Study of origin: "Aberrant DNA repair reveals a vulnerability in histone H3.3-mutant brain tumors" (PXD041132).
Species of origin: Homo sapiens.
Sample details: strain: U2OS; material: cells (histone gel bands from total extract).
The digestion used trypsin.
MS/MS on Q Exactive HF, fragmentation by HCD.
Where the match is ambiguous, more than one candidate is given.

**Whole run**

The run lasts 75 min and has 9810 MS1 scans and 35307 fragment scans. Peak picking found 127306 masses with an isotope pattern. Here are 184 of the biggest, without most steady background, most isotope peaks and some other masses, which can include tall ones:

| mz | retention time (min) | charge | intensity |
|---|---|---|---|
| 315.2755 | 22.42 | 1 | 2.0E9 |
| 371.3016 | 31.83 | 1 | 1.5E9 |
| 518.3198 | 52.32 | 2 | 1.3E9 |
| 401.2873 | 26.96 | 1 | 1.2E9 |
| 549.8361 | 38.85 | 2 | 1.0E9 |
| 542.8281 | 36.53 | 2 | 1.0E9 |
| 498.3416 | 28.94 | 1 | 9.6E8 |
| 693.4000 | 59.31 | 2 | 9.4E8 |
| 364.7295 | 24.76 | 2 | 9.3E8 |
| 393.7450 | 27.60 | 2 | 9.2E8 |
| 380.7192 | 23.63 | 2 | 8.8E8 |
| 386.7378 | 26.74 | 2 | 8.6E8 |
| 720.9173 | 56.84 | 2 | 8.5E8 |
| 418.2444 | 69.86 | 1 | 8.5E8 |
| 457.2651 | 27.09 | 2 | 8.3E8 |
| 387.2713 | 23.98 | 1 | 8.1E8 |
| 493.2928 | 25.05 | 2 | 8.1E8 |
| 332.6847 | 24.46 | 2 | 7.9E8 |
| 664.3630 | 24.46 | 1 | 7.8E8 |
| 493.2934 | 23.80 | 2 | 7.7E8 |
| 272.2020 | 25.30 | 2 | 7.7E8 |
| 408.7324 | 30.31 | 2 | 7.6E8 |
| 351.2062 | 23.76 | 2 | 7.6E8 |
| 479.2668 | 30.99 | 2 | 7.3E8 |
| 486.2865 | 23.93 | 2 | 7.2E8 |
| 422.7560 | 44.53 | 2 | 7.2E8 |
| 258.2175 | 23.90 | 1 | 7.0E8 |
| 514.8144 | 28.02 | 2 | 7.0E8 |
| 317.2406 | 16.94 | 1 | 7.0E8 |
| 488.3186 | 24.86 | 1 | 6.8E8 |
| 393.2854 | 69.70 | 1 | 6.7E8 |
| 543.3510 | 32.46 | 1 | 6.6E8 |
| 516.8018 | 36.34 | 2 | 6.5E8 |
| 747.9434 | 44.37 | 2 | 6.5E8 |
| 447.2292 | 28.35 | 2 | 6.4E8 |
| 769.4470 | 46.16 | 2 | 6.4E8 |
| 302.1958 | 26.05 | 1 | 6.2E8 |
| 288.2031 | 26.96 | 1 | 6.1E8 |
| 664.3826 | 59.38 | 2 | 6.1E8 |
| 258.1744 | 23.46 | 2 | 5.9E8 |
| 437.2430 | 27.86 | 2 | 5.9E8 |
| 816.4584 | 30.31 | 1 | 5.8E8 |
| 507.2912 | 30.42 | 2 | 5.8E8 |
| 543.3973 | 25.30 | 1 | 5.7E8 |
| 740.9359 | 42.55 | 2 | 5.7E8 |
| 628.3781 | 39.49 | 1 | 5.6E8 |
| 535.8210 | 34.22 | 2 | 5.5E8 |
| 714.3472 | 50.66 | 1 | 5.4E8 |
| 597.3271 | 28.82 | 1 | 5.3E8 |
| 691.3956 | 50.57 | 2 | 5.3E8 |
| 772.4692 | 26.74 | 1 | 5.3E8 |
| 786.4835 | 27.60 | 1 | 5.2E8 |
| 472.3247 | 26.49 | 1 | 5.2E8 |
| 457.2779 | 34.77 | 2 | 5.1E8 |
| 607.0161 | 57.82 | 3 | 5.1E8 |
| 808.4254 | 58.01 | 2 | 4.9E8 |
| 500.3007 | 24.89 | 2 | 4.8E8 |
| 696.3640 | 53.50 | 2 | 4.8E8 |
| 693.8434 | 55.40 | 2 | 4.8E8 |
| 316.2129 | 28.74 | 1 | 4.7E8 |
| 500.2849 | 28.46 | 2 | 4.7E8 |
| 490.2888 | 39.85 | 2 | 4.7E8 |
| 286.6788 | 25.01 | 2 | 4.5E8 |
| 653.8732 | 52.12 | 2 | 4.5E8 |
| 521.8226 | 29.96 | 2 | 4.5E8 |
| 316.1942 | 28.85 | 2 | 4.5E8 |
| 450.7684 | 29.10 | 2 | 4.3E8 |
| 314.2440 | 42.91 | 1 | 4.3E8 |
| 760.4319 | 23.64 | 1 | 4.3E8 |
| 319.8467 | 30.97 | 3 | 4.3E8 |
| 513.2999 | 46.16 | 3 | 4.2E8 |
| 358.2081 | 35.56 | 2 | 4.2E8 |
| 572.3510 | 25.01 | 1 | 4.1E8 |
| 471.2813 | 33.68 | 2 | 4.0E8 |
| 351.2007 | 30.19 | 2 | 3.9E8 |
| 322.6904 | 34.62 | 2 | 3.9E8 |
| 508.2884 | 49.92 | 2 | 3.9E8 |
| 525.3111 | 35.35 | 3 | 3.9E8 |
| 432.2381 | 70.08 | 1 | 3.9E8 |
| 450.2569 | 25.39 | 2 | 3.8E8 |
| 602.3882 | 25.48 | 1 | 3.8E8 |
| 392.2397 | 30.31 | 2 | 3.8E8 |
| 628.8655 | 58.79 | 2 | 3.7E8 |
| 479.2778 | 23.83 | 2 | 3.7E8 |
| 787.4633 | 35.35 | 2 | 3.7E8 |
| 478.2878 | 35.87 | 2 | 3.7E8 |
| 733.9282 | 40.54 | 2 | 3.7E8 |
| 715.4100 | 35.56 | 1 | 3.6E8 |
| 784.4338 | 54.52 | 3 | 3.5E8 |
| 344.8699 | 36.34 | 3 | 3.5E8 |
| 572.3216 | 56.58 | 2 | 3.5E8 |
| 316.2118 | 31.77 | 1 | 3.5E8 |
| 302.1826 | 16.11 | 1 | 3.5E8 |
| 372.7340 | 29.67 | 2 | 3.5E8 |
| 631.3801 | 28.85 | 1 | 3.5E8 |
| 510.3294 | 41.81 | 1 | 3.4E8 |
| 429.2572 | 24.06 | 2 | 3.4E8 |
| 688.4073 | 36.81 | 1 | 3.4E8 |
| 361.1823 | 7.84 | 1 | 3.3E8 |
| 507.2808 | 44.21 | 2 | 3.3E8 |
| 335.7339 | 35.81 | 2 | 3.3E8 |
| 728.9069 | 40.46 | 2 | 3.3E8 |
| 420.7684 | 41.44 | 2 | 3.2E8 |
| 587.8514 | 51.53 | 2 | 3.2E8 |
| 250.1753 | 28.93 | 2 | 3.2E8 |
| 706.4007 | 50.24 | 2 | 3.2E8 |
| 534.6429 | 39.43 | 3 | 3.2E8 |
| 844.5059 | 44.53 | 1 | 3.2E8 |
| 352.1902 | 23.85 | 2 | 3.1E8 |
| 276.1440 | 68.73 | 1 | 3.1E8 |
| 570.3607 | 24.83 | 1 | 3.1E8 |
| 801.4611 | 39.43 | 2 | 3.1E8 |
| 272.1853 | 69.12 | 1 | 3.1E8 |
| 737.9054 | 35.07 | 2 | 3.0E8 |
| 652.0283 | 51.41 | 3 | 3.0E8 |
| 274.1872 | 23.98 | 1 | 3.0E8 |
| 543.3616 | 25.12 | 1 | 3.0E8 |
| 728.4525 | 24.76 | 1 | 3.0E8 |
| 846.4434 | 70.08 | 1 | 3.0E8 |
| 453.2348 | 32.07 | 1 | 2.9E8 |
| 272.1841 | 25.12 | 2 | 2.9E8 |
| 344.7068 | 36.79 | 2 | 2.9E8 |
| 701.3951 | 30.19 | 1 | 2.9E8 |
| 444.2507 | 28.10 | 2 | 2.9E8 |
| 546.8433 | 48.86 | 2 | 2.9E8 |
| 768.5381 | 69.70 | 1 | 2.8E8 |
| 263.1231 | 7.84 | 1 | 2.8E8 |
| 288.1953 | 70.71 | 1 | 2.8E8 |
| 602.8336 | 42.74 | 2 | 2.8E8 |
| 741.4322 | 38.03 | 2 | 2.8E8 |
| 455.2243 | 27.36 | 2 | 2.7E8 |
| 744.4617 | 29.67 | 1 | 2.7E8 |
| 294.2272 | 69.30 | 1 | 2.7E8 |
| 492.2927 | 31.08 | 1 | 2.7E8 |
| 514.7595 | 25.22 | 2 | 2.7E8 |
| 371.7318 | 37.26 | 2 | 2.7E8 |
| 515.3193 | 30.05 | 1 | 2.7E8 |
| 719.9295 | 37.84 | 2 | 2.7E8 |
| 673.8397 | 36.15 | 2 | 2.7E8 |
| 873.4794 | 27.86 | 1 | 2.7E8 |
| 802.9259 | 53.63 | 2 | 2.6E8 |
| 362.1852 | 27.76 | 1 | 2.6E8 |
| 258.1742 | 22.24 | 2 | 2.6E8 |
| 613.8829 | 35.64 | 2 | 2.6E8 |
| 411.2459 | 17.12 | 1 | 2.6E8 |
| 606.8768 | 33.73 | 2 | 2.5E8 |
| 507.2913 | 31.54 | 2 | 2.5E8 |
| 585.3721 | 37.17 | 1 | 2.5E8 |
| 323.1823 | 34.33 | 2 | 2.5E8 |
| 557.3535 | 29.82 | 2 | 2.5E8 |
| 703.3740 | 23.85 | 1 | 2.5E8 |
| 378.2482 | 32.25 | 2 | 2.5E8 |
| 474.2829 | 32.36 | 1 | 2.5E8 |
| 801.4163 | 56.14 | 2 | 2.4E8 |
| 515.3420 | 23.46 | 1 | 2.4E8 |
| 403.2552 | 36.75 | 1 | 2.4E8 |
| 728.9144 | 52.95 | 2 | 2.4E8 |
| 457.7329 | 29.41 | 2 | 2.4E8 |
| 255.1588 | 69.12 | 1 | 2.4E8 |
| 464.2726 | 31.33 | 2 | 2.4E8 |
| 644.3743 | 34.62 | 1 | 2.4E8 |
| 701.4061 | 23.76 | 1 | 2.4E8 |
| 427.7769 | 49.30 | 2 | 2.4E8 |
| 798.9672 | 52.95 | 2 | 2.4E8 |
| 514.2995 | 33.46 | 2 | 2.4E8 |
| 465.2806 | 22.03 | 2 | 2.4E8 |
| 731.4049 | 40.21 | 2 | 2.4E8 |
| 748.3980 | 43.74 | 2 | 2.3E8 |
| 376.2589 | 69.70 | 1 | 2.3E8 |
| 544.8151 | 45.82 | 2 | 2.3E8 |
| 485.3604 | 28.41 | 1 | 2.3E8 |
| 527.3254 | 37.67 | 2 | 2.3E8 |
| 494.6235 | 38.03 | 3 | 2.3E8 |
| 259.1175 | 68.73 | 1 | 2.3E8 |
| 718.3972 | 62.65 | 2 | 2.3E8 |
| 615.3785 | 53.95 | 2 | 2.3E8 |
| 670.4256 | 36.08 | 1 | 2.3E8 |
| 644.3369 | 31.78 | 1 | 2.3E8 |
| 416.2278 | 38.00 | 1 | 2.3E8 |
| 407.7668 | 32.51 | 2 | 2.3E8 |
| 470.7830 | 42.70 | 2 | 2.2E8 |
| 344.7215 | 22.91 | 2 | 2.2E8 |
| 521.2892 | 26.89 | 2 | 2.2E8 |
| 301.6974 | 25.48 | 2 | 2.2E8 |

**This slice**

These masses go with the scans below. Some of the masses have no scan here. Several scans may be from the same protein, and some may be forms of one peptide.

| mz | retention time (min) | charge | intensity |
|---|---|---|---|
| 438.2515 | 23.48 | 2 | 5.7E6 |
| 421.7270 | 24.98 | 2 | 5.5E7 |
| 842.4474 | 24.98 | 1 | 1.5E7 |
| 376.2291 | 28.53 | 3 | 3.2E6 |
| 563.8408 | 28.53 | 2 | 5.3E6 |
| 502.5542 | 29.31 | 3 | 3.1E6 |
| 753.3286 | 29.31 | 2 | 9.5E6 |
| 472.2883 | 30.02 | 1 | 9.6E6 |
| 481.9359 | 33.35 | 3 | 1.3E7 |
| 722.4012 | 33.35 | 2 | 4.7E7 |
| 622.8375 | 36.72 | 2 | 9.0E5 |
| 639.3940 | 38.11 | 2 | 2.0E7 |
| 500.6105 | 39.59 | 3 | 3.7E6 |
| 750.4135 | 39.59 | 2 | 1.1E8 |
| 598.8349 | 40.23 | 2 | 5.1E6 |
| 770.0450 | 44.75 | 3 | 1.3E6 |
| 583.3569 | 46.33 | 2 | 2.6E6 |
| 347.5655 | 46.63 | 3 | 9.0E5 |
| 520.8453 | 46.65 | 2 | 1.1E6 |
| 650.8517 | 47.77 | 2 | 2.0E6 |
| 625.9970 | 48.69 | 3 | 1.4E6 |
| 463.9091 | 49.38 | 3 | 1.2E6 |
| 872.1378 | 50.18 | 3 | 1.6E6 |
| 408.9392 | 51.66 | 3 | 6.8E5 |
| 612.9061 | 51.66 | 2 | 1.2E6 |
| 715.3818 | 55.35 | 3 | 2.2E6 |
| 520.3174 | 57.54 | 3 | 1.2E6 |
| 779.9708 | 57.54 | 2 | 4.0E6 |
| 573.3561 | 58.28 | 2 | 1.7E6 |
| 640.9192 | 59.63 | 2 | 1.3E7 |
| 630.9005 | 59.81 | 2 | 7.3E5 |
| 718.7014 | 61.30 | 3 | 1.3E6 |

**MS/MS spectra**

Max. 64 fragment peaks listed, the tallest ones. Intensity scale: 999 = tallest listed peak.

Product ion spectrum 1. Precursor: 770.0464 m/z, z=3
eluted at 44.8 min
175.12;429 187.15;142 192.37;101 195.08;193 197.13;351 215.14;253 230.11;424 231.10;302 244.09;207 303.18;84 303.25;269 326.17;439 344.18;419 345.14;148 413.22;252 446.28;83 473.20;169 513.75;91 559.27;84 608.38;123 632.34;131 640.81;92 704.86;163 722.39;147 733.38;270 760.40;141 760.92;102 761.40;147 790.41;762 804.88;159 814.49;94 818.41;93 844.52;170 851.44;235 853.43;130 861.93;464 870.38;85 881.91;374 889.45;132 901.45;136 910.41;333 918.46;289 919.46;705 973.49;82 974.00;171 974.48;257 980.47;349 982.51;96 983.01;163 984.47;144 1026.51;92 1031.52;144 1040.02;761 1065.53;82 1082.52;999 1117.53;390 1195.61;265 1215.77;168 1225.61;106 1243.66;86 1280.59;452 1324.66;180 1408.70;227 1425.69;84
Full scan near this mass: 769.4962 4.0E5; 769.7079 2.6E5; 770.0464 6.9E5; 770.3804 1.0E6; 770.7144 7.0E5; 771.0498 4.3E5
What each peak is: 175.12 y1, 446.28 y3, 722.39 y5, 851.44 y6, 980.47 y7, 1117.53 y8, 559.27 y8++, 1280.59 y9, 640.81 y9++, 1408.70 y10, 704.86 y10++, 761.40 y11++, 818.41 y12++, 861.93 y13++, 918.46 y14++, 982.51 y15++, 1040.02 y16++, 230.11 b2, 345.14 b3, 473.20 b4, 853.43 y13-NH3++, 973.49 y15-H2O++, 974.00 y15-NH3++, 1031.52 y16-NH3++, 983.01 y15++ isotope
Match: TQDQISNIKYHEEFEK[+56.0262]SR - 85%
Source protein: LIM and SH3 domain protein 1 (LASP1, Q14847)

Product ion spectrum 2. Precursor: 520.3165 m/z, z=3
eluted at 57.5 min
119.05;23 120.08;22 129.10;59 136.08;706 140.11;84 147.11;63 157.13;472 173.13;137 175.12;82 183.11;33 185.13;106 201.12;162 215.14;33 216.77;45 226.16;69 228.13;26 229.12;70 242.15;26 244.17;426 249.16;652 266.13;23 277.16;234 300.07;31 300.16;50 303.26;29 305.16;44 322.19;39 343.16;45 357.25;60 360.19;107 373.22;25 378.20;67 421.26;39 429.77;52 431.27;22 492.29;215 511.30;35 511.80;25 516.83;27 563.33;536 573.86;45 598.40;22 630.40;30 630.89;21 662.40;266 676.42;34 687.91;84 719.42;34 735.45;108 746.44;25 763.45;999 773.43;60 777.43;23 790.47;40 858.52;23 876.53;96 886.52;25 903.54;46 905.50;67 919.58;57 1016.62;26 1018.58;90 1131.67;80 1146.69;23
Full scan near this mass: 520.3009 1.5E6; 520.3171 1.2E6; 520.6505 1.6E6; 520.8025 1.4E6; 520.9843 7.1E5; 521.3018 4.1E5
What each peak is: 147.11 y1, 244.17 y2, 357.25 y3, 598.40 y5, 735.45 y6, 919.58 y7, 516.83 y8++, 1146.69 y9, 573.86 y9++, 630.40 y10++, 687.91 y11++, 185.13 b2, 300.16 b3, 129.10 y1-H2O, 226.16 y2-H2O, 157.13 a2, 343.16 internal-DLN, 492.29 internal-HQIL, 563.33 internal-LK[+56.0262]HQ
Match: ALDLNLK[+56.0262]HQILPK - 90%
Source protein: Cytochrome b-c1 complex subunit 7 (UQCRB, P14927)

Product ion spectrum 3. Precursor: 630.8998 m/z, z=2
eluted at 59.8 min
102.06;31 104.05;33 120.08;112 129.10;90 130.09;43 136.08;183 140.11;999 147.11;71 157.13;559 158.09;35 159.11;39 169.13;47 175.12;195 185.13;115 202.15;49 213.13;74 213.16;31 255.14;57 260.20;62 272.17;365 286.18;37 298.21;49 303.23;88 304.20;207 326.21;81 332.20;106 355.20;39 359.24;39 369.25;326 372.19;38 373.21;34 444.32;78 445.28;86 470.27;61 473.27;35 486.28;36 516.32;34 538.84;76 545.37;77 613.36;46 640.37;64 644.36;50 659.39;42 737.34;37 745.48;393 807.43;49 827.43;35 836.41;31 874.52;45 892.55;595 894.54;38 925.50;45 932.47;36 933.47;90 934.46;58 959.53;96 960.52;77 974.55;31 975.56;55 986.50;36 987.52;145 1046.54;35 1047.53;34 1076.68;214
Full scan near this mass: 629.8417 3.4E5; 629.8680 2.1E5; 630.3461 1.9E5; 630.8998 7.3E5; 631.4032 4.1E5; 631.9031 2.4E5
What each peak is: 147.11 y1, 260.20 y2, 444.32 y3, 545.37 y4, 745.48 y6, 892.55 y7, 1076.68 y8, 538.84 y8++, 185.13 b2, 369.25 b3, 516.32 b4, 129.10 y1-H2O, 130.09 y1-NH3, 157.13 a2, 373.21 internal-STK[+56.0262], 445.28 internal-IK[+56.0262]F, 120.08 imm. F
Match: AIK[+56.0262]FLSTK[+56.0262]LK - 90%
Source protein: Apoptosis inhibitor 5 (API5, Q9BZZ5)

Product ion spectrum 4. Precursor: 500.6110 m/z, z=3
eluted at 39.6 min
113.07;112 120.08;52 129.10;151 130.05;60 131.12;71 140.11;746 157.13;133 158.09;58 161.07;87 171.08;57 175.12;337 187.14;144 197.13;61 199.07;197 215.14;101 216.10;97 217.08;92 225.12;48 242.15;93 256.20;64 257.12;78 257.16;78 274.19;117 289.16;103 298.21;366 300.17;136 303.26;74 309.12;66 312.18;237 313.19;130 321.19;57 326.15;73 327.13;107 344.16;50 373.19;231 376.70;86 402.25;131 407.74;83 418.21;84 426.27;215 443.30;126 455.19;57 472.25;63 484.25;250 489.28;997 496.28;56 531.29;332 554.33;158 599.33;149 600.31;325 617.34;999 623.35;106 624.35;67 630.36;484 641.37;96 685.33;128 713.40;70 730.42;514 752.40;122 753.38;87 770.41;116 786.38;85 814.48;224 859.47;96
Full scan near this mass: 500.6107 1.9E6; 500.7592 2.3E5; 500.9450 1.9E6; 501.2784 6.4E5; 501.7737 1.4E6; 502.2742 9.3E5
What each peak is: 175.12 y1, 274.19 y2, 402.25 y3, 489.28 y4, 617.34 y5, 730.42 y6, 859.47 y7, 298.21 b2, 426.27 b3, 554.33 b4, 641.37 b5, 321.19 b5++, 770.41 b6, 158.09 y1-NH3, 257.16 y2-NH3, 472.25 y4-NH3, 599.33 y5-H2O, 600.31 y5-NH3, 300.17 y5-H2O++, 713.40 y6-NH3, 623.35 b5-H2O, 312.18 b5-H2O++, 753.38 b6-NH3, 376.70 b6-H2O++, 199.07 internal-SE-H2O, 216.10 internal-QS, 217.08 internal-SE, 242.15 internal-LQ, 257.12 internal-QQ, 313.19 internal-K[+56.0262]Q, 326.15 internal-QQS-H2O, 344.16 internal-QQS
Match: LK[+56.0262]QQSELQSQVR - 85%
Source protein: LIM and SH3 domain protein 1 (LASP1, Q14847)

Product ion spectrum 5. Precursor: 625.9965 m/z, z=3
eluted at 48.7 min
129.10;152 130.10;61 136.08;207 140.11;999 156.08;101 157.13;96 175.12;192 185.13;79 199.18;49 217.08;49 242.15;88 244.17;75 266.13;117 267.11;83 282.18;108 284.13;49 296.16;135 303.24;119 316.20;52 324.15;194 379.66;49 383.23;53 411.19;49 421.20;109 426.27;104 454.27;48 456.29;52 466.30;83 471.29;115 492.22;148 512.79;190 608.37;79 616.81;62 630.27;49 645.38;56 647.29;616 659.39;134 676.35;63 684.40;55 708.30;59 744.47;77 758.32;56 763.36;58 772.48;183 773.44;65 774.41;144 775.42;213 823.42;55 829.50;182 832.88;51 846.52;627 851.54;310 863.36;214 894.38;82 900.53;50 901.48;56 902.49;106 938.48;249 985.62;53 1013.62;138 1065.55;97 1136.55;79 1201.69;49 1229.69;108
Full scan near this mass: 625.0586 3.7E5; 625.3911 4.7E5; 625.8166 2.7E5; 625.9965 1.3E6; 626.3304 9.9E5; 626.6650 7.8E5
What each peak is: 156.08 y1, 284.13 y2, 421.20 y3, 647.29 y5, 324.15 y5++, 863.36 y7, 659.39 b5, 772.48 b6, 829.50 b7, 1013.62 b8, 1229.69 b10, 266.13 y2-H2O, 267.11 y2-NH3, 630.27 y5-NH3, 758.32 y6-H2O, 379.66 y6-H2O++, 199.18 a2, 985.62 a8, 492.22 internal-PEHQ
Match: ILREFLGK[+56.0262]SEPEHQH - 90%
Source protein: Lysophosphatidylserine lipase ABHD12 (ABHD12, Q8N2K0)

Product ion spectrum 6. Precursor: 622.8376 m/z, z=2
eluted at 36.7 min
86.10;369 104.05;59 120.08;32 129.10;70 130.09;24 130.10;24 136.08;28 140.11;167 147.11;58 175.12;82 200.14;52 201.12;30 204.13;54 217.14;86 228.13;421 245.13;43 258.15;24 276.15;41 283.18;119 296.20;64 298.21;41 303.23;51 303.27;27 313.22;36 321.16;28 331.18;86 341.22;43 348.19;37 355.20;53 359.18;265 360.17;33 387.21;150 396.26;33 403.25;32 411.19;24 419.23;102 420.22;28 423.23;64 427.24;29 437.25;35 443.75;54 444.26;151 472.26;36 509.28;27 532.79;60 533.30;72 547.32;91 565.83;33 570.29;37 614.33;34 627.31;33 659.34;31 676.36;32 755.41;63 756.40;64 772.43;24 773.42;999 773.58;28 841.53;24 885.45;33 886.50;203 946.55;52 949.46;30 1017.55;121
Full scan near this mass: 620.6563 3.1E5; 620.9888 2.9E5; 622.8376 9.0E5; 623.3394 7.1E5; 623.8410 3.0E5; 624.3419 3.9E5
What each peak is: 147.11 y1, 204.13 y2, 419.23 y4, 547.32 y5, 676.36 y6, 773.42 y7, 387.21 y7++, 886.50 y8, 443.75 y8++, 1017.55 y9, 509.28 y9++, 228.13 b3, 359.18 b4, 472.26 b5, 129.10 y1-H2O, 130.09 y1-NH3, 659.34 y6-NH3, 755.41 y7-H2O, 200.14 a3, 331.18 a4, 444.26 a5, 614.33 precursor-NH3++, 217.14 internal-IM-CO, 245.13 internal-IM, 258.15 internal-EK, 355.20 internal-PEK, 570.29 internal-PEKSQ, 627.31 internal-PEKSQG, 86.10 imm. L/I, 104.05 imm. M
Match: GGIMLPEKSQGK - 99%
Source protein: 10 kDa heat shock protein, mitochondrial (HSPE1, P61604)

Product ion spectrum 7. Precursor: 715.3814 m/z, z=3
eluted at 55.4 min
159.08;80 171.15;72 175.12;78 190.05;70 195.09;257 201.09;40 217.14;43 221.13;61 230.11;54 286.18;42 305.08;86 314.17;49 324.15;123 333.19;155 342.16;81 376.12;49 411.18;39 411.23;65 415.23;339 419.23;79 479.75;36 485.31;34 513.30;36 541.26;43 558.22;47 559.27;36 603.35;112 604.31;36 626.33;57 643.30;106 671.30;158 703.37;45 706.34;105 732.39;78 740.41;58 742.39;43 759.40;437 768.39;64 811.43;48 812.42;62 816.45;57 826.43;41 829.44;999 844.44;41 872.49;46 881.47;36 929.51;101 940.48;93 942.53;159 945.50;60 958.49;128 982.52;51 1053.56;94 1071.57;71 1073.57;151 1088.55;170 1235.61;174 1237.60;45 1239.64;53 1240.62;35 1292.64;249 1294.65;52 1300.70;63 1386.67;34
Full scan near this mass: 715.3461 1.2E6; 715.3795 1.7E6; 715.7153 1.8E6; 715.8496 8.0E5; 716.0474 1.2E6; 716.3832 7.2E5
What each peak is: 419.23 y4, 603.35 y5, 732.39 y6, 829.44 y7, 415.23 y7++, 942.53 y8, 1073.57 y9, 1300.70 y12, 159.08 b2, 230.11 b3, 559.27 b6, 844.44 b8, 958.49 b10, 479.75 b10++, 1071.57 b11, 811.43 y7-H2O, 812.42 y7-NH3, 541.26 b6-H2O, 826.43 b8-H2O, 940.48 b10-H2O, 1053.56 b11-H2O, 816.45 a8, 201.09 internal-AE, 286.18 internal-TK[+56.0262], 314.17 internal-EK[+56.0262]
Match: SAAETVTK[+56.0262]GGIMLPEK[+56.0262]SQGK - 90%
Source protein: 10 kDa heat shock protein, mitochondrial (HSPE1, P61604)

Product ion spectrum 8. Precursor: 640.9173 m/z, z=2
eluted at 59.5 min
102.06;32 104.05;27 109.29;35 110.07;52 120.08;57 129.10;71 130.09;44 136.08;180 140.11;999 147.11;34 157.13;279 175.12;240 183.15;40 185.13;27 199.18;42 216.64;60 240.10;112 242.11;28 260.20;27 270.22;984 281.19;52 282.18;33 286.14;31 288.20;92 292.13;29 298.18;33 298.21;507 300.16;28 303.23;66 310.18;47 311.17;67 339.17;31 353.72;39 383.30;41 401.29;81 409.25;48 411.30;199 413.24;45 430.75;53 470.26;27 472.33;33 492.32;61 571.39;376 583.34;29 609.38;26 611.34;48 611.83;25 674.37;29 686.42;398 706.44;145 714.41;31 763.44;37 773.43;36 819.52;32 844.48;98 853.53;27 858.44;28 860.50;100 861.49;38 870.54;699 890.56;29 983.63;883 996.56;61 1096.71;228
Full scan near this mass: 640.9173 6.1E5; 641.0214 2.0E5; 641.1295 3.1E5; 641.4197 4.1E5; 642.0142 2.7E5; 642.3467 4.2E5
What each peak is: 175.12 y1, 288.20 y2, 401.29 y3, 571.39 y5, 686.42 y6, 870.54 y7, 983.63 y8, 492.32 y8++, 1096.71 y9, 298.21 b2, 411.30 b3, 281.19 b2-NH3, 157.13 a1, 270.22 a2, 383.30 a3, 286.14 internal-DGL, 300.16 internal-K[+56.0262]D, 413.24 internal-IK[+56.0262]D, 470.26 internal-IK[+56.0262]DG
Match: K[+56.0262]LIK[+56.0262]DGLIIR - 90%
Source protein: Large ribosomal subunit protein eL19 (RPL19, P84098)

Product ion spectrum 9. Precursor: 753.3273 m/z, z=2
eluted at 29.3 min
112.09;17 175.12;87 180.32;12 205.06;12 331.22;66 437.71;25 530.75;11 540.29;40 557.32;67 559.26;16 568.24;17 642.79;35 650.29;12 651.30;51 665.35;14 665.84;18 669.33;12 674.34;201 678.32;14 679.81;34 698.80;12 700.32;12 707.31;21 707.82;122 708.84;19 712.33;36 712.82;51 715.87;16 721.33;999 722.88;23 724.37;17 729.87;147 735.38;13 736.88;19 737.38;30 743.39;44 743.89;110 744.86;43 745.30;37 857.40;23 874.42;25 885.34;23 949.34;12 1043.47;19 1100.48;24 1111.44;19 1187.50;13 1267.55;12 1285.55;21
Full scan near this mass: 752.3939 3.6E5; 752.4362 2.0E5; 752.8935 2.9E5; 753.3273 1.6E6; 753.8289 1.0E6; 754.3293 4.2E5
What each peak is: 175.12 y1, 331.22 y2, 557.32 y4, 874.42 y7, 437.71 y7++, 530.75 y9++, 559.26 y10++, 651.30 y12++, 679.81 y13++, 205.06 b2, 949.34 b10, 540.29 y4-NH3, 669.33 y5-NH3, 857.40 y7-NH3, 1043.47 y9-NH3, 1100.48 y10-NH3, 1187.50 y11-NH3, 642.79 y12-NH3++, 568.24 b7-CH4SO, 885.34 b10-CH4SO, 1111.44 b12-CH4SO, 721.33 precursor-CH4SO++, 112.09 imm. R-NH3
Match: M[+15.9949]GPSGGEGMEPERR - 99%
Source protein: LIM and SH3 domain protein 1 (LASP1, Q14847)

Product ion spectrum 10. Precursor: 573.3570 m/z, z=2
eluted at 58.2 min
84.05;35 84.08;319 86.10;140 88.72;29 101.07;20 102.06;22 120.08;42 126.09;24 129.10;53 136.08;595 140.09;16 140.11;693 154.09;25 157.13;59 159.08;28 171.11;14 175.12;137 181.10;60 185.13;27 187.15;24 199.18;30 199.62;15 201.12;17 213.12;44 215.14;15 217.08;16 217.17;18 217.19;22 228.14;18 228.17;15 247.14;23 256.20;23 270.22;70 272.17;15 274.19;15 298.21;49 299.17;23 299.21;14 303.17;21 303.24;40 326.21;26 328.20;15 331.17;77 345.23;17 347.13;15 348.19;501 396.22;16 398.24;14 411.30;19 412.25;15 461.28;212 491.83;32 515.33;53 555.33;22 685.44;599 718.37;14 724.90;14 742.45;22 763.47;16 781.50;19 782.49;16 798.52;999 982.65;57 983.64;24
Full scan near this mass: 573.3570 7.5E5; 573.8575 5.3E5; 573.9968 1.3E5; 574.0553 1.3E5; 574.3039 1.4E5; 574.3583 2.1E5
What each peak is: 175.12 y1, 274.19 y2, 345.23 y3, 515.33 y5, 685.44 y7, 798.52 y8, 982.65 y9, 491.83 y9++, 348.19 b2, 461.28 b3, 328.20 y3-NH3, 555.33 y6-NH3, 781.50 y8-NH3, 331.17 b2-NH3, 157.13 internal-LA-CO, 171.11 internal-LG, 185.13 internal-LA, 228.14 internal-LGG, 270.22 internal-K[+56.0262]L-CO, 298.21 internal-K[+56.0262]L, 299.17 internal-GGLA, 86.10 imm. L/I, 136.08 imm. Y
Match: YK[+56.0262]LLGGLAVR - 90%
Source protein: Small ribosomal subunit protein uS3 (RPS3, P23396)

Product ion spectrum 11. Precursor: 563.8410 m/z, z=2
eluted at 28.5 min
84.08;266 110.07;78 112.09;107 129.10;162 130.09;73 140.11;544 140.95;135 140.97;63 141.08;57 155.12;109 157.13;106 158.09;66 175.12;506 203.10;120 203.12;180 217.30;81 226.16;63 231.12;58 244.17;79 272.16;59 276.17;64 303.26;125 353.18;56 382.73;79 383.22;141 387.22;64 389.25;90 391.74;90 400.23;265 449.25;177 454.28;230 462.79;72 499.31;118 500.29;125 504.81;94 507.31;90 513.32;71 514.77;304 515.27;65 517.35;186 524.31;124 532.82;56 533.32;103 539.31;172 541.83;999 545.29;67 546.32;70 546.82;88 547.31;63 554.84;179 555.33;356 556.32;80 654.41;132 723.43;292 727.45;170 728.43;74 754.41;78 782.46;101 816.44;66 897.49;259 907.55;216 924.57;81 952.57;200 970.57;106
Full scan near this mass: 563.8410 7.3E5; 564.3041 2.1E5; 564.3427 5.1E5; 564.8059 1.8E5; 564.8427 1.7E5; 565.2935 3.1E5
What each peak is: 175.12 y1, 400.23 y3, 556.32 y4, 924.57 y6, 462.79 y6++, 513.32 y7++, 203.10 b2, 387.22 b3, 727.45 b5, 952.57 b7, 158.09 y1-NH3, 539.31 y4-NH3, 723.43 y5-NH3, 907.55 y6-NH3, 454.28 y6-NH3++, 504.81 y7-NH3++, 554.84 precursor-H2O++, 555.33 precursor-NH3++, 112.09 imm. R-NH3
Match: TTK[+56.0262]K[+56.0262]RPQR - 90%
Source protein: Myosin regulatory light chain 12B (MYL12B, O14950) (or a close relative)

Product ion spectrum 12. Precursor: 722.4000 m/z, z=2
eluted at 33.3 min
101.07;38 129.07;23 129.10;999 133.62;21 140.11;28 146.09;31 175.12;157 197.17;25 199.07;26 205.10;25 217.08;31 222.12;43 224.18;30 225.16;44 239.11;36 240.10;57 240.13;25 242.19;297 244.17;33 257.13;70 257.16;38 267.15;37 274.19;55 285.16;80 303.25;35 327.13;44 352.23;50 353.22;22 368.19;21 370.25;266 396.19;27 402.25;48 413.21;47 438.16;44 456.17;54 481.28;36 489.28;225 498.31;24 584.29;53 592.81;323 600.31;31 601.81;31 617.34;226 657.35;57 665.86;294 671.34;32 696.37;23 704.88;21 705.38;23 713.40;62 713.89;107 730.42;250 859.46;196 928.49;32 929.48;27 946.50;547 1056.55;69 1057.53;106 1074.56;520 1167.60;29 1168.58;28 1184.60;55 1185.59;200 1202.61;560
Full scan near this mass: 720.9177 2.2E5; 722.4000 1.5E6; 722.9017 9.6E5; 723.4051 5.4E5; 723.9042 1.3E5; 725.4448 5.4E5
Relative to scan 4, this peptide measures about 56.03 Da lighter. The peaks in common include that scan's y1, y2, y3, y4, y5, y6 and y7. Moved by the same mass: scan 4's b2 to 242.19, b3 to 370.25, b4 to 498.31.
What each peak is: 175.12 y1, 274.19 y2, 402.25 y3, 489.28 y4, 617.34 y5, 730.42 y6, 859.46 y7, 946.50 y8, 1074.56 y9, 1202.61 y10, 601.81 y10++, 665.86 y11++, 242.19 b2, 370.25 b3, 498.31 b4, 257.16 y2-NH3, 600.31 y5-NH3, 928.49 y8-H2O, 1056.55 y9-H2O, 1057.53 y9-NH3, 1184.60 y10-H2O, 1185.59 y10-NH3, 592.81 y10-H2O++, 657.35 y11-NH3++, 224.18 b2-H2O, 225.16 b2-NH3, 352.23 b3-H2O, 353.22 b3-NH3, 481.28 b4-NH3, 696.37 b6-H2O, 713.40 precursor-H2O++, 713.89 precursor-NH3++, 199.07 internal-SE-H2O, 217.08 internal-SE, 257.13 internal-QQ, 101.07 imm. Q
Match: LKQQSELQSQVR - 99%
Source protein: LIM and SH3 domain protein 1 (LASP1, Q14847)

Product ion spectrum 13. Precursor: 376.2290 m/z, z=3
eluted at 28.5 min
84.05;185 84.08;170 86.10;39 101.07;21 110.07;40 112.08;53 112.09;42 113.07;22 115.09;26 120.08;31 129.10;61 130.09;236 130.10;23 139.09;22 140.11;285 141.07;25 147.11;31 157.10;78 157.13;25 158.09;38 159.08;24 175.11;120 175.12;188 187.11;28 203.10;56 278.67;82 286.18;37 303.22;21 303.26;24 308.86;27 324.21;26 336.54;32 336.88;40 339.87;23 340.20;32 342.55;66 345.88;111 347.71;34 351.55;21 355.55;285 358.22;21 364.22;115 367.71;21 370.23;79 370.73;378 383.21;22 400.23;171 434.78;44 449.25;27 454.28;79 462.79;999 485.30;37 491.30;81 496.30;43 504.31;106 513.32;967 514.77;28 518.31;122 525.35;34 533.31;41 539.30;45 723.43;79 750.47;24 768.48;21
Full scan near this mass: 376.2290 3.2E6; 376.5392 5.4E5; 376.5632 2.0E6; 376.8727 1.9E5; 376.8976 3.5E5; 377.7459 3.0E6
Same neutral mass as scan 11, at another charge and at about the same time. Shared peaks include scan 11's b2, y1, y3, y6++ and y7++.
What each peak is: 175.12 y1, 400.23 y3, 278.67 y4++, 370.73 y5++, 462.79 y6++, 308.86 y6+++, 513.32 y7++, 342.55 y7+++, 203.10 b2, 286.18 b4++, 158.09 y1-NH3, 539.30 y4-NH3, 723.43 y5-NH3, 454.28 y6-NH3++, 504.31 y7-H2O++, 175.11 a2, 370.23 precursor-H2O+++, 525.35 internal-K[+56.0262]K[+56.0262]R, 84.05 imm. Q-NH3, 101.07 imm. Q, 112.09 imm. R-NH3
Match: TTK[+56.0262]K[+56.0262]RPQR - 90%
Source protein: Myosin regulatory light chain 12B (MYL12B, O14950) (or a close relative)

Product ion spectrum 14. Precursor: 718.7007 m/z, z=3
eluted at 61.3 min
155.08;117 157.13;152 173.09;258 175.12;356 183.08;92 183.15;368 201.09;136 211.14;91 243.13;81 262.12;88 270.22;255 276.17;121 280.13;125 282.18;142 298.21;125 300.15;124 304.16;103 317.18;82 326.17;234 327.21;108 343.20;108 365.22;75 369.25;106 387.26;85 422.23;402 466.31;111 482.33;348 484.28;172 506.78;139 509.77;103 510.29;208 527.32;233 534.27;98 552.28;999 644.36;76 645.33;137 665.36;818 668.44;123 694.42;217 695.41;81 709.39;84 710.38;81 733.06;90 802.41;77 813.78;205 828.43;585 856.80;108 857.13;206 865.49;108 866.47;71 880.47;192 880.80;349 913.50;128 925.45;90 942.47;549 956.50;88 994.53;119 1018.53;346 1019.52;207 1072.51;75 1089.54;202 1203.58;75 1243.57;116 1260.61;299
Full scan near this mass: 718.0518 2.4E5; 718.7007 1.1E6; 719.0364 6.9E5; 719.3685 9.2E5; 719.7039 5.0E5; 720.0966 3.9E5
What each peak is: 175.12 y1, 276.17 y2, 552.28 y4, 665.36 y5, 828.43 y6, 942.47 y7, 1089.54 y8, 1203.58 y9, 1260.61 y10, 201.09 b2, 710.38 b6, 534.27 y4-H2O, 925.45 y7-NH3, 1072.51 y8-NH3, 1243.57 y10-NH3, 183.08 b2-H2O, 280.13 b3-H2O, 173.09 a2, 183.15 internal-PI-CO, 211.14 internal-PI, 243.13 internal-IE, 262.12 internal-NF, 282.18 internal-API, 300.15 internal-DK[+56.0262], 326.17 internal-PID, 369.25 internal-K[+56.0262]K[+56.0262], 484.28 internal-DK[+56.0262]K[+56.0262], 510.29 internal-PIDK[+56.0262], 694.42 internal-PIDK[+56.0262]K[+56.0262]
Match: EAPIDK[+56.0262]K[+56.0262]GNFNYIEFTR - 90%
Source protein: Myosin regulatory light chain 12B (MYL12B, O14950) (or a close relative)

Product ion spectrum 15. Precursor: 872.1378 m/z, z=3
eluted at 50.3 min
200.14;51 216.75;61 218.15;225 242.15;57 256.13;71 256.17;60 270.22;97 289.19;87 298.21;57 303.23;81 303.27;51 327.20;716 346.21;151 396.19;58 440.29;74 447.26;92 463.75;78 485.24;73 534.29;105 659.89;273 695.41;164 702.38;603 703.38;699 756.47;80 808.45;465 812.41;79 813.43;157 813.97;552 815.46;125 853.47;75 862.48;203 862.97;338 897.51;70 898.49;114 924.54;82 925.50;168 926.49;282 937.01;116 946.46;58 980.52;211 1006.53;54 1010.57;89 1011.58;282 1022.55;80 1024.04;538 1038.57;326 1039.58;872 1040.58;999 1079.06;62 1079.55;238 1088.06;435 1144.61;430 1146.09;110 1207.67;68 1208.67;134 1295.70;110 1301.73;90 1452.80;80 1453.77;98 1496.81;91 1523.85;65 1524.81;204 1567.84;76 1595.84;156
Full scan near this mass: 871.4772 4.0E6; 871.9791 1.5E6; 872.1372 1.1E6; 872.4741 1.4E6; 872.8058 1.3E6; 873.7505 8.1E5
What each peak is: 756.47 y7, 659.89 y12++, 695.41 y13++, 808.45 y15++, 937.01 y17++, 980.52 y18++, 1024.04 y19++, 1088.06 y20++, 1144.61 y21++, 327.20 b3, 440.29 b4, 1010.57 y9-NH3, 1301.73 y12-NH3, 1079.06 y20-H2O++, 298.21 internal-ALL
Match: AAK[+56.0262]LQSSQEPEAPPPRDVALLQGR - 40%
Source protein: Melanoma-associated antigen D2 (MAGED2, Q9UNF1), if the peptide is right

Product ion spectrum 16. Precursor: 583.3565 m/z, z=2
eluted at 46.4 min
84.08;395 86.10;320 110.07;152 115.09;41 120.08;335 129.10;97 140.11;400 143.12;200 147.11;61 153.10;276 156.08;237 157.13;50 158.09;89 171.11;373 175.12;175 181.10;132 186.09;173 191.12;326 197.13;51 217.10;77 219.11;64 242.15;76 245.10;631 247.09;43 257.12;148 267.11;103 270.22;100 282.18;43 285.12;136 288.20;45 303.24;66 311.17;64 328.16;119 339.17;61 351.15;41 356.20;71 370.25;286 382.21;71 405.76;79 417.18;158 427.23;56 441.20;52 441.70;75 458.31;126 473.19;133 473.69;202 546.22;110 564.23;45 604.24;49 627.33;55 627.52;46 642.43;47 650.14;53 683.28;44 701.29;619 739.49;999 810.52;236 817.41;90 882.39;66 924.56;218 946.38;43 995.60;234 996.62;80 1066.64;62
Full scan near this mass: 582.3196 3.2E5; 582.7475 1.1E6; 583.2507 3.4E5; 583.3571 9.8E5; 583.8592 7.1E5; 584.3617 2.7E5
What each peak is: 175.12 y1, 288.20 y2, 458.31 y4, 642.43 y5, 739.49 y6, 370.25 y6++, 810.52 y7, 405.76 y7++, 924.56 y8, 995.60 y9, 1066.64 y10, 171.11 b2, 242.15 b3, 356.20 b4, 427.23 b5, 158.09 y1-NH3, 153.10 b2-H2O, 339.17 b4-NH3, 143.12 a2, 257.12 internal-AAN, 328.16 internal-AANA, 86.10 imm. L/I
Match: VAANAPK[+56.0262]GILR - 90%
Source protein: Clathrin heavy chain 1 (CLTC, Q00610)

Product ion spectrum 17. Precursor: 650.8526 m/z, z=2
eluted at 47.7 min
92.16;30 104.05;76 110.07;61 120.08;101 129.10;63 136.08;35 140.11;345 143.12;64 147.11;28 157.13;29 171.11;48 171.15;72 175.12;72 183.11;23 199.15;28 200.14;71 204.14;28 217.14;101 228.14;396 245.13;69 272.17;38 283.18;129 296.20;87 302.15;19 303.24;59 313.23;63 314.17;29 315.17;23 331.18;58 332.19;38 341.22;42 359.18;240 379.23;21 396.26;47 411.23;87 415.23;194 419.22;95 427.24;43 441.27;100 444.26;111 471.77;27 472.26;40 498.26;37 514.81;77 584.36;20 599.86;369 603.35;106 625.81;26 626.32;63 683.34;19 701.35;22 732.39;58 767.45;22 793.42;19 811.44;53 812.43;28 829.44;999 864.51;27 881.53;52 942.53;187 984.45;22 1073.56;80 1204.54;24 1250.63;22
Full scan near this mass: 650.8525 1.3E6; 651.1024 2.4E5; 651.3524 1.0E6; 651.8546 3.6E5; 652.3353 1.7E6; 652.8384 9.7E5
Relative to scan 6, this peptide measures about 56.03 Da heavier. Shared peaks include scan 6's b3, b4, b5, y1, y2 and y4. Moved by the same mass, divided by the ion's charge: scan 6's y5 to 603.35, y6 to 732.39, y7 to 829.44, y7++ to 415.23, y8 to 942.53.
What each peak is: 147.11 y1, 204.14 y2, 332.19 y3, 419.22 y4, 603.35 y5, 732.39 y6, 829.44 y7, 415.23 y7++, 942.53 y8, 471.77 y8++, 1073.56 y9, 228.14 b3, 359.18 b4, 472.26 b5, 129.10 y1-H2O, 315.17 y3-NH3, 811.44 y7-H2O, 812.43 y7-NH3, 200.14 a3, 331.18 a4, 444.26 a5, 143.12 internal-GI-CO, 171.11 internal-GI, 217.14 internal-IM-CO, 245.13 internal-IM, 302.15 internal-GIM, 314.17 internal-EK[+56.0262], 411.23 internal-PEK[+56.0262], 498.26 internal-PEK[+56.0262]S, 626.32 internal-PEK[+56.0262]SQ, 683.34 internal-PEK[+56.0262]SQG, 104.05 imm. M
Match: GGIMLPEK[+56.0262]SQGK - 90%
Source protein: 10 kDa heat shock protein, mitochondrial (HSPE1, P61604)

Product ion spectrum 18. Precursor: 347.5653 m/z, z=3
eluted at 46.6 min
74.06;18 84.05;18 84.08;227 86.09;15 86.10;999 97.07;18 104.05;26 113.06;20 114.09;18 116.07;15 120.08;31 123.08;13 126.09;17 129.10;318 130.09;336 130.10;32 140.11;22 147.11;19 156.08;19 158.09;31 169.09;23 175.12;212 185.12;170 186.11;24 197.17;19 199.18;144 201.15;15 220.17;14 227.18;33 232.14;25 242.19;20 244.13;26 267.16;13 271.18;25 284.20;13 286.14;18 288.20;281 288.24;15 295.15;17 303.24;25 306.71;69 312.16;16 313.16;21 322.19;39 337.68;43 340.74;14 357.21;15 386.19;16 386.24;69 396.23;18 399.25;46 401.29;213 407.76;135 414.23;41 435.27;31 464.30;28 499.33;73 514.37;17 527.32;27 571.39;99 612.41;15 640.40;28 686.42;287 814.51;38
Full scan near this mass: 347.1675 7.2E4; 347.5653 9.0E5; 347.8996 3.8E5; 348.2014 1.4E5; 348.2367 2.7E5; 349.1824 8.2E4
Against scan 8, this peptide measures about 240.15 Da lighter. Recurring here: scan 8's y1, y2, y3, y5 and y6.
What each peak is: 175.12 y1, 288.20 y2, 401.29 y3, 201.15 y3++, 514.37 y4, 571.39 y5, 686.42 y6, 814.51 y7, 407.76 y7++, 464.30 y8++, 227.18 b2, 527.32 b5, 640.40 b6, 158.09 y1-NH3, 271.18 y2-NH3, 399.25 y7-NH3++, 199.18 a2, 499.33 a5, 612.41 a6, 242.19 internal-IK, 244.13 internal-KD, 284.20 internal-GLI, 286.14 internal-DGL, 357.21 internal-IKD, 414.23 internal-IKDG, 84.08 imm. K-NH3, 86.10 imm. L/I
Match: LIKDGLIIR - 99%
Source protein: Large ribosomal subunit protein eL19 (RPL19, P84098)

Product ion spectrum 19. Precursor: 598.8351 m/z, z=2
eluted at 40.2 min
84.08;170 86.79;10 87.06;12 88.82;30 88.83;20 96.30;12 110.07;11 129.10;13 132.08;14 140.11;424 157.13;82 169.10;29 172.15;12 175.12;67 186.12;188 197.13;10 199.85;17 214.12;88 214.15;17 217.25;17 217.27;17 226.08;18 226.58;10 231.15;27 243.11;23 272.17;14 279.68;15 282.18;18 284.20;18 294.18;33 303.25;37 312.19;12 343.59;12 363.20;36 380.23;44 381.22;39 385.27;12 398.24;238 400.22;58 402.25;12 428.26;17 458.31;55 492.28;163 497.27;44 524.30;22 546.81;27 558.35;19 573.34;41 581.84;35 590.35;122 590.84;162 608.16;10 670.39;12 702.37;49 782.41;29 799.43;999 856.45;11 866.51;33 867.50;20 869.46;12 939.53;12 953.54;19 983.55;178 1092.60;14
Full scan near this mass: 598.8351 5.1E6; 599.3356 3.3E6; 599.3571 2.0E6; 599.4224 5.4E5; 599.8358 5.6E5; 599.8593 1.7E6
What each peak is: 175.12 y1, 458.31 y3, 573.34 y4, 702.37 y5, 799.43 y6, 400.22 y6++, 983.55 y7, 492.28 y7++, 214.12 b2, 398.24 b3, 782.41 y6-NH3, 380.23 b3-H2O, 381.22 b3-NH3, 87.06 a1, 186.12 a2, 282.18 internal-K[+56.0262]P, 284.20 internal-VK[+56.0262]
Match: NVK[+56.0262]PEDVK[+56.0262]R - 90%
Source protein: Mitochondrial-processing peptidase subunit alpha (PMPCA, Q10713)

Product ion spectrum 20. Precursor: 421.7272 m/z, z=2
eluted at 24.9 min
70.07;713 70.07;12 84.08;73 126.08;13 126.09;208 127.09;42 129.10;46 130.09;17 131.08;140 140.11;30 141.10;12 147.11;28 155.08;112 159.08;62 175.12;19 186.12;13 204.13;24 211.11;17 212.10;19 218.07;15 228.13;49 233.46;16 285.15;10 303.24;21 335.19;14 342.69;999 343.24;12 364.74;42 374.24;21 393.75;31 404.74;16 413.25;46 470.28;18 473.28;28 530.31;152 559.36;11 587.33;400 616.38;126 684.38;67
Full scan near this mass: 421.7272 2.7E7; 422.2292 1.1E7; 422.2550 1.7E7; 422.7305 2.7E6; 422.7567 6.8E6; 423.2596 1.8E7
What each peak is: 175.12 y1, 473.28 y4, 530.31 y5, 587.33 y6, 684.38 y7, 342.69 y7++, 159.08 b2, 131.08 a2, 228.13 a3, 127.09 internal-PG-CO, 155.08 internal-PG, 212.10 internal-PGG, 70.07 imm. P
Match: SAPGGGGK[+56.0262]R - 90%
Source protein: LIM and SH3 domain protein 1 (LASP1, Q14847)

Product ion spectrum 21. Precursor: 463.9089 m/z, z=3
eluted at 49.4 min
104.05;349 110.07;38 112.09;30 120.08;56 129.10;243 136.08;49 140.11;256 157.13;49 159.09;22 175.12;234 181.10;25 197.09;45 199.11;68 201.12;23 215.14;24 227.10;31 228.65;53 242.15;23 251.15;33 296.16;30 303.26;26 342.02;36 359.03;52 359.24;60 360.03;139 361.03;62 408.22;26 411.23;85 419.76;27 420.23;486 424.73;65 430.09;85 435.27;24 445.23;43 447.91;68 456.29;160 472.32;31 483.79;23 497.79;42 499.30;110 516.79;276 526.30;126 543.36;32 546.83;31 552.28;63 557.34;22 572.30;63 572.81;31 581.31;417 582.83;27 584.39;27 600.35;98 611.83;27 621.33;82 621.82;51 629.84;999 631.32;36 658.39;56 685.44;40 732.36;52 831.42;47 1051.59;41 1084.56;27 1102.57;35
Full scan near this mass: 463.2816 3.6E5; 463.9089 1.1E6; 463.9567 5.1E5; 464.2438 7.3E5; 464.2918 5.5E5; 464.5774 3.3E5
What each peak is: 175.12 y1, 424.73 y6++, 516.79 y7++, 581.31 y8++, 629.84 y9++, 420.23 y9+++, 445.23 y3-NH3, 732.36 y5-NH3, 621.33 y9-NH3++, 199.11 internal-PE-CO, 201.12 internal-VT, 227.10 internal-PE, 411.23 internal-PEK[+56.0262], 104.05 imm. M, 112.09 imm. R-NH3, 159.09 imm. W
Match: MPEK[+56.0262]VTWMRR - 90%
Source protein: Large ribosomal subunit protein eL19 (RPL19, P84098)

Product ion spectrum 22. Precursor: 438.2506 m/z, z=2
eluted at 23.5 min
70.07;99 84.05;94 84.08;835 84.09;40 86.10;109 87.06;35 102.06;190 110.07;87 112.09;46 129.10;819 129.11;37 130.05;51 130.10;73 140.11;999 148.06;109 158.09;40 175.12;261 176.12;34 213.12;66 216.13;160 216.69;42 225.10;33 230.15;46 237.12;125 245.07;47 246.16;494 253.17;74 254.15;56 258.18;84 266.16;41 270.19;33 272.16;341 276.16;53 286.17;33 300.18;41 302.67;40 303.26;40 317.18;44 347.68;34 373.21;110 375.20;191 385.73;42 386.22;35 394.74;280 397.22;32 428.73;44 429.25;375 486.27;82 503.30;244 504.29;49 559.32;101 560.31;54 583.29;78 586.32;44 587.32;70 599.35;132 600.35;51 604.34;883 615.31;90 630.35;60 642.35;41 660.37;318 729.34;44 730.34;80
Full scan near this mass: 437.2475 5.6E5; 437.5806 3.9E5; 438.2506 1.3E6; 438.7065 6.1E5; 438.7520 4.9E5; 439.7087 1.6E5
What each peak is: 175.12 y1, 246.16 y2, 375.20 y3, 503.30 y4, 604.34 y5, 302.67 y5++, 394.74 y6++, 272.16 b2, 373.21 b3, 630.35 b5, 158.09 y1-NH3, 486.27 y4-NH3, 587.32 y5-NH3, 385.73 y6-H2O++, 386.22 y6-NH3++, 254.15 b2-H2O, 429.25 precursor-H2O++, 84.05 imm. E-H2O, 84.08 imm. K-NH3, 102.06 imm. E, 112.09 imm. R-NH3, 129.11 imm. R
Match: SK[+56.0262]TKEAR - 90%
Source protein: Large ribosomal subunit protein eL19 (RPL19, P84098)

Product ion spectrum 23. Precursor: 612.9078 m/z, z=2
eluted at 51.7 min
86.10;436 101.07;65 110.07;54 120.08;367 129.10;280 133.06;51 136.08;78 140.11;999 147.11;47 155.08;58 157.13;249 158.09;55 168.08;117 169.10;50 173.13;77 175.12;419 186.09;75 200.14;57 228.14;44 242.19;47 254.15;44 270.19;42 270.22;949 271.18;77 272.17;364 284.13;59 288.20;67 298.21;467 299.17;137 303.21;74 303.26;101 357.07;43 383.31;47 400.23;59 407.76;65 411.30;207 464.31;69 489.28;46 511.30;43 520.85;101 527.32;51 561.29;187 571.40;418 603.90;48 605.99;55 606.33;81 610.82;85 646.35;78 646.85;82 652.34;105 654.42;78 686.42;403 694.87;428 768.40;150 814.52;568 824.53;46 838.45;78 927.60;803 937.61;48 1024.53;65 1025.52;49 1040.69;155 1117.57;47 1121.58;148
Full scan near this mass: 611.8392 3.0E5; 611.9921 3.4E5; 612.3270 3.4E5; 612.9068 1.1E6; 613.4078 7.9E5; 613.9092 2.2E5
Against scan 8, this peptide measures about 56.02 Da lighter. Recurring here: scan 8's b2, b3, y1, y2, y5 and y6. Moved by the same mass, divided by the ion's charge: scan 8's y7 to 814.52, y8 to 927.60, y8++ to 464.31, y9 to 1040.69.
What each peak is: 175.12 y1, 288.20 y2, 571.40 y5, 686.42 y6, 814.52 y7, 407.76 y7++, 927.60 y8, 464.31 y8++, 1040.69 y9, 520.85 y9++, 298.21 b2, 411.30 b3, 654.42 b5, 824.53 b7, 937.61 b8, 158.09 y1-NH3, 271.18 y2-NH3, 157.13 a1, 270.22 a2, 383.31 a3, 603.90 precursor-H2O++, 242.19 internal-IK, 86.10 imm. L/I
Match: K[+56.0262]LIKDGLIIR - 90%
Source protein: Large ribosomal subunit protein eL19 (RPL19, P84098)

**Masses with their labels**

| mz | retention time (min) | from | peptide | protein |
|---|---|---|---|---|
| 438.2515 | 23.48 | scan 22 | SK[+56.0262]TKEAR | RPL19 |
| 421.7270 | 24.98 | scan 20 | SAPGGGGK[+56.0262]R | LASP1 |
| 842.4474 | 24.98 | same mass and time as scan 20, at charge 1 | SAPGGGGK[+56.0262]R | LASP1 |
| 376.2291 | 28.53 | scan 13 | TTK[+56.0262]K[+56.0262]RPQR | MYL12B (or a close relative) |
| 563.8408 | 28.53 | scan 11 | TTK[+56.0262]K[+56.0262]RPQR | MYL12B (or a close relative) |
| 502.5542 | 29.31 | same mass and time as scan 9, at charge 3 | M[+15.9949]GPSGGEGMEPERR | LASP1 |
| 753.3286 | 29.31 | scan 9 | M[+15.9949]GPSGGEGMEPERR | LASP1 |
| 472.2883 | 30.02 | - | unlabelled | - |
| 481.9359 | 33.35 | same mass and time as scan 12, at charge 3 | LKQQSELQSQVR | LASP1 |
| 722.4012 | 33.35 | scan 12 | LKQQSELQSQVR | LASP1 |
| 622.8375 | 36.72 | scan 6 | GGIMLPEKSQGK | HSPE1 |
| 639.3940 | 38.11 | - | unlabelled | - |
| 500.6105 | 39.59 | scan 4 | LK[+56.0262]QQSELQSQVR | LASP1 |
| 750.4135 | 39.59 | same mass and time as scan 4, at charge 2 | LK[+56.0262]QQSELQSQVR | LASP1 |
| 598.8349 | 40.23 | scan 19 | NVK[+56.0262]PEDVK[+56.0262]R | PMPCA |
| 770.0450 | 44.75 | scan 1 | TQDQISNIKYHEEFEK[+56.0262]SR | LASP1 |
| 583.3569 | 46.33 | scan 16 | VAANAPK[+56.0262]GILR | CLTC |
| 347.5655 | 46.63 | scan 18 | LIKDGLIIR | RPL19 |
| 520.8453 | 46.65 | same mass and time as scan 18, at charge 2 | LIKDGLIIR | RPL19 |
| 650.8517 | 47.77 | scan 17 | GGIMLPEK[+56.0262]SQGK | HSPE1 |
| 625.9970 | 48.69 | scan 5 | ILREFLGK[+56.0262]SEPEHQH | ABHD12 |
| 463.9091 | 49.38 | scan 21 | MPEK[+56.0262]VTWMRR | RPL19 |
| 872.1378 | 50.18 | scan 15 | AAK[+56.0262]LQSSQEPEAPPPRDVALLQGR (only a guess) | MAGED2, if the peptide is right |
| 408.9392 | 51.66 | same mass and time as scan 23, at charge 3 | K[+56.0262]LIKDGLIIR | RPL19 |
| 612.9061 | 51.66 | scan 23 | K[+56.0262]LIKDGLIIR | RPL19 |
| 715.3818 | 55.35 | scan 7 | SAAETVTK[+56.0262]GGIMLPEK[+56.0262]SQGK | HSPE1 |
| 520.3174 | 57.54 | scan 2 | ALDLNLK[+56.0262]HQILPK | UQCRB |
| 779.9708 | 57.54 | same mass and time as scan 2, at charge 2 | ALDLNLK[+56.0262]HQILPK | UQCRB |
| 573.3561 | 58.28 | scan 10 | YK[+56.0262]LLGGLAVR | RPS3 |
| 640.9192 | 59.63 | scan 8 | K[+56.0262]LIK[+56.0262]DGLIIR | RPL19 |
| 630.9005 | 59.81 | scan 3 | AIK[+56.0262]FLSTK[+56.0262]LK | API5 |
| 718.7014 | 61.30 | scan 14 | EAPIDK[+56.0262]K[+56.0262]GNFNYIEFTR | MYL12B (or a close relative) |

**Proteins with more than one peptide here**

- Scans 1, 4, 9, 12 and 20: 4 peptides of LIM and SH3 domain protein 1 (LASP1, Q14847). These scans cover residues 74-85, 113-144 and 198-206 of its 261 residues.
- Scans 6, 7 and 17: 2 peptides of 10 kDa heat shock protein, mitochondrial (HSPE1, P61604). These scans cover residues 21-40 of its 102 residues.
- Scans 8, 18, 21, 22 and 23: 4 peptides of Large ribosomal subunit protein eL19 (RPL19, P84098). These scans cover residues 43-52, 89-98 and 164-170 of its 196 residues.
- Scans 11, 13 and 14: 2 peptides of Myosin regulatory light chain 12B (MYL12B, O14950). These scans cover residues 10-17 and 145-161 of its 172 residues. Each could also come from a close relative.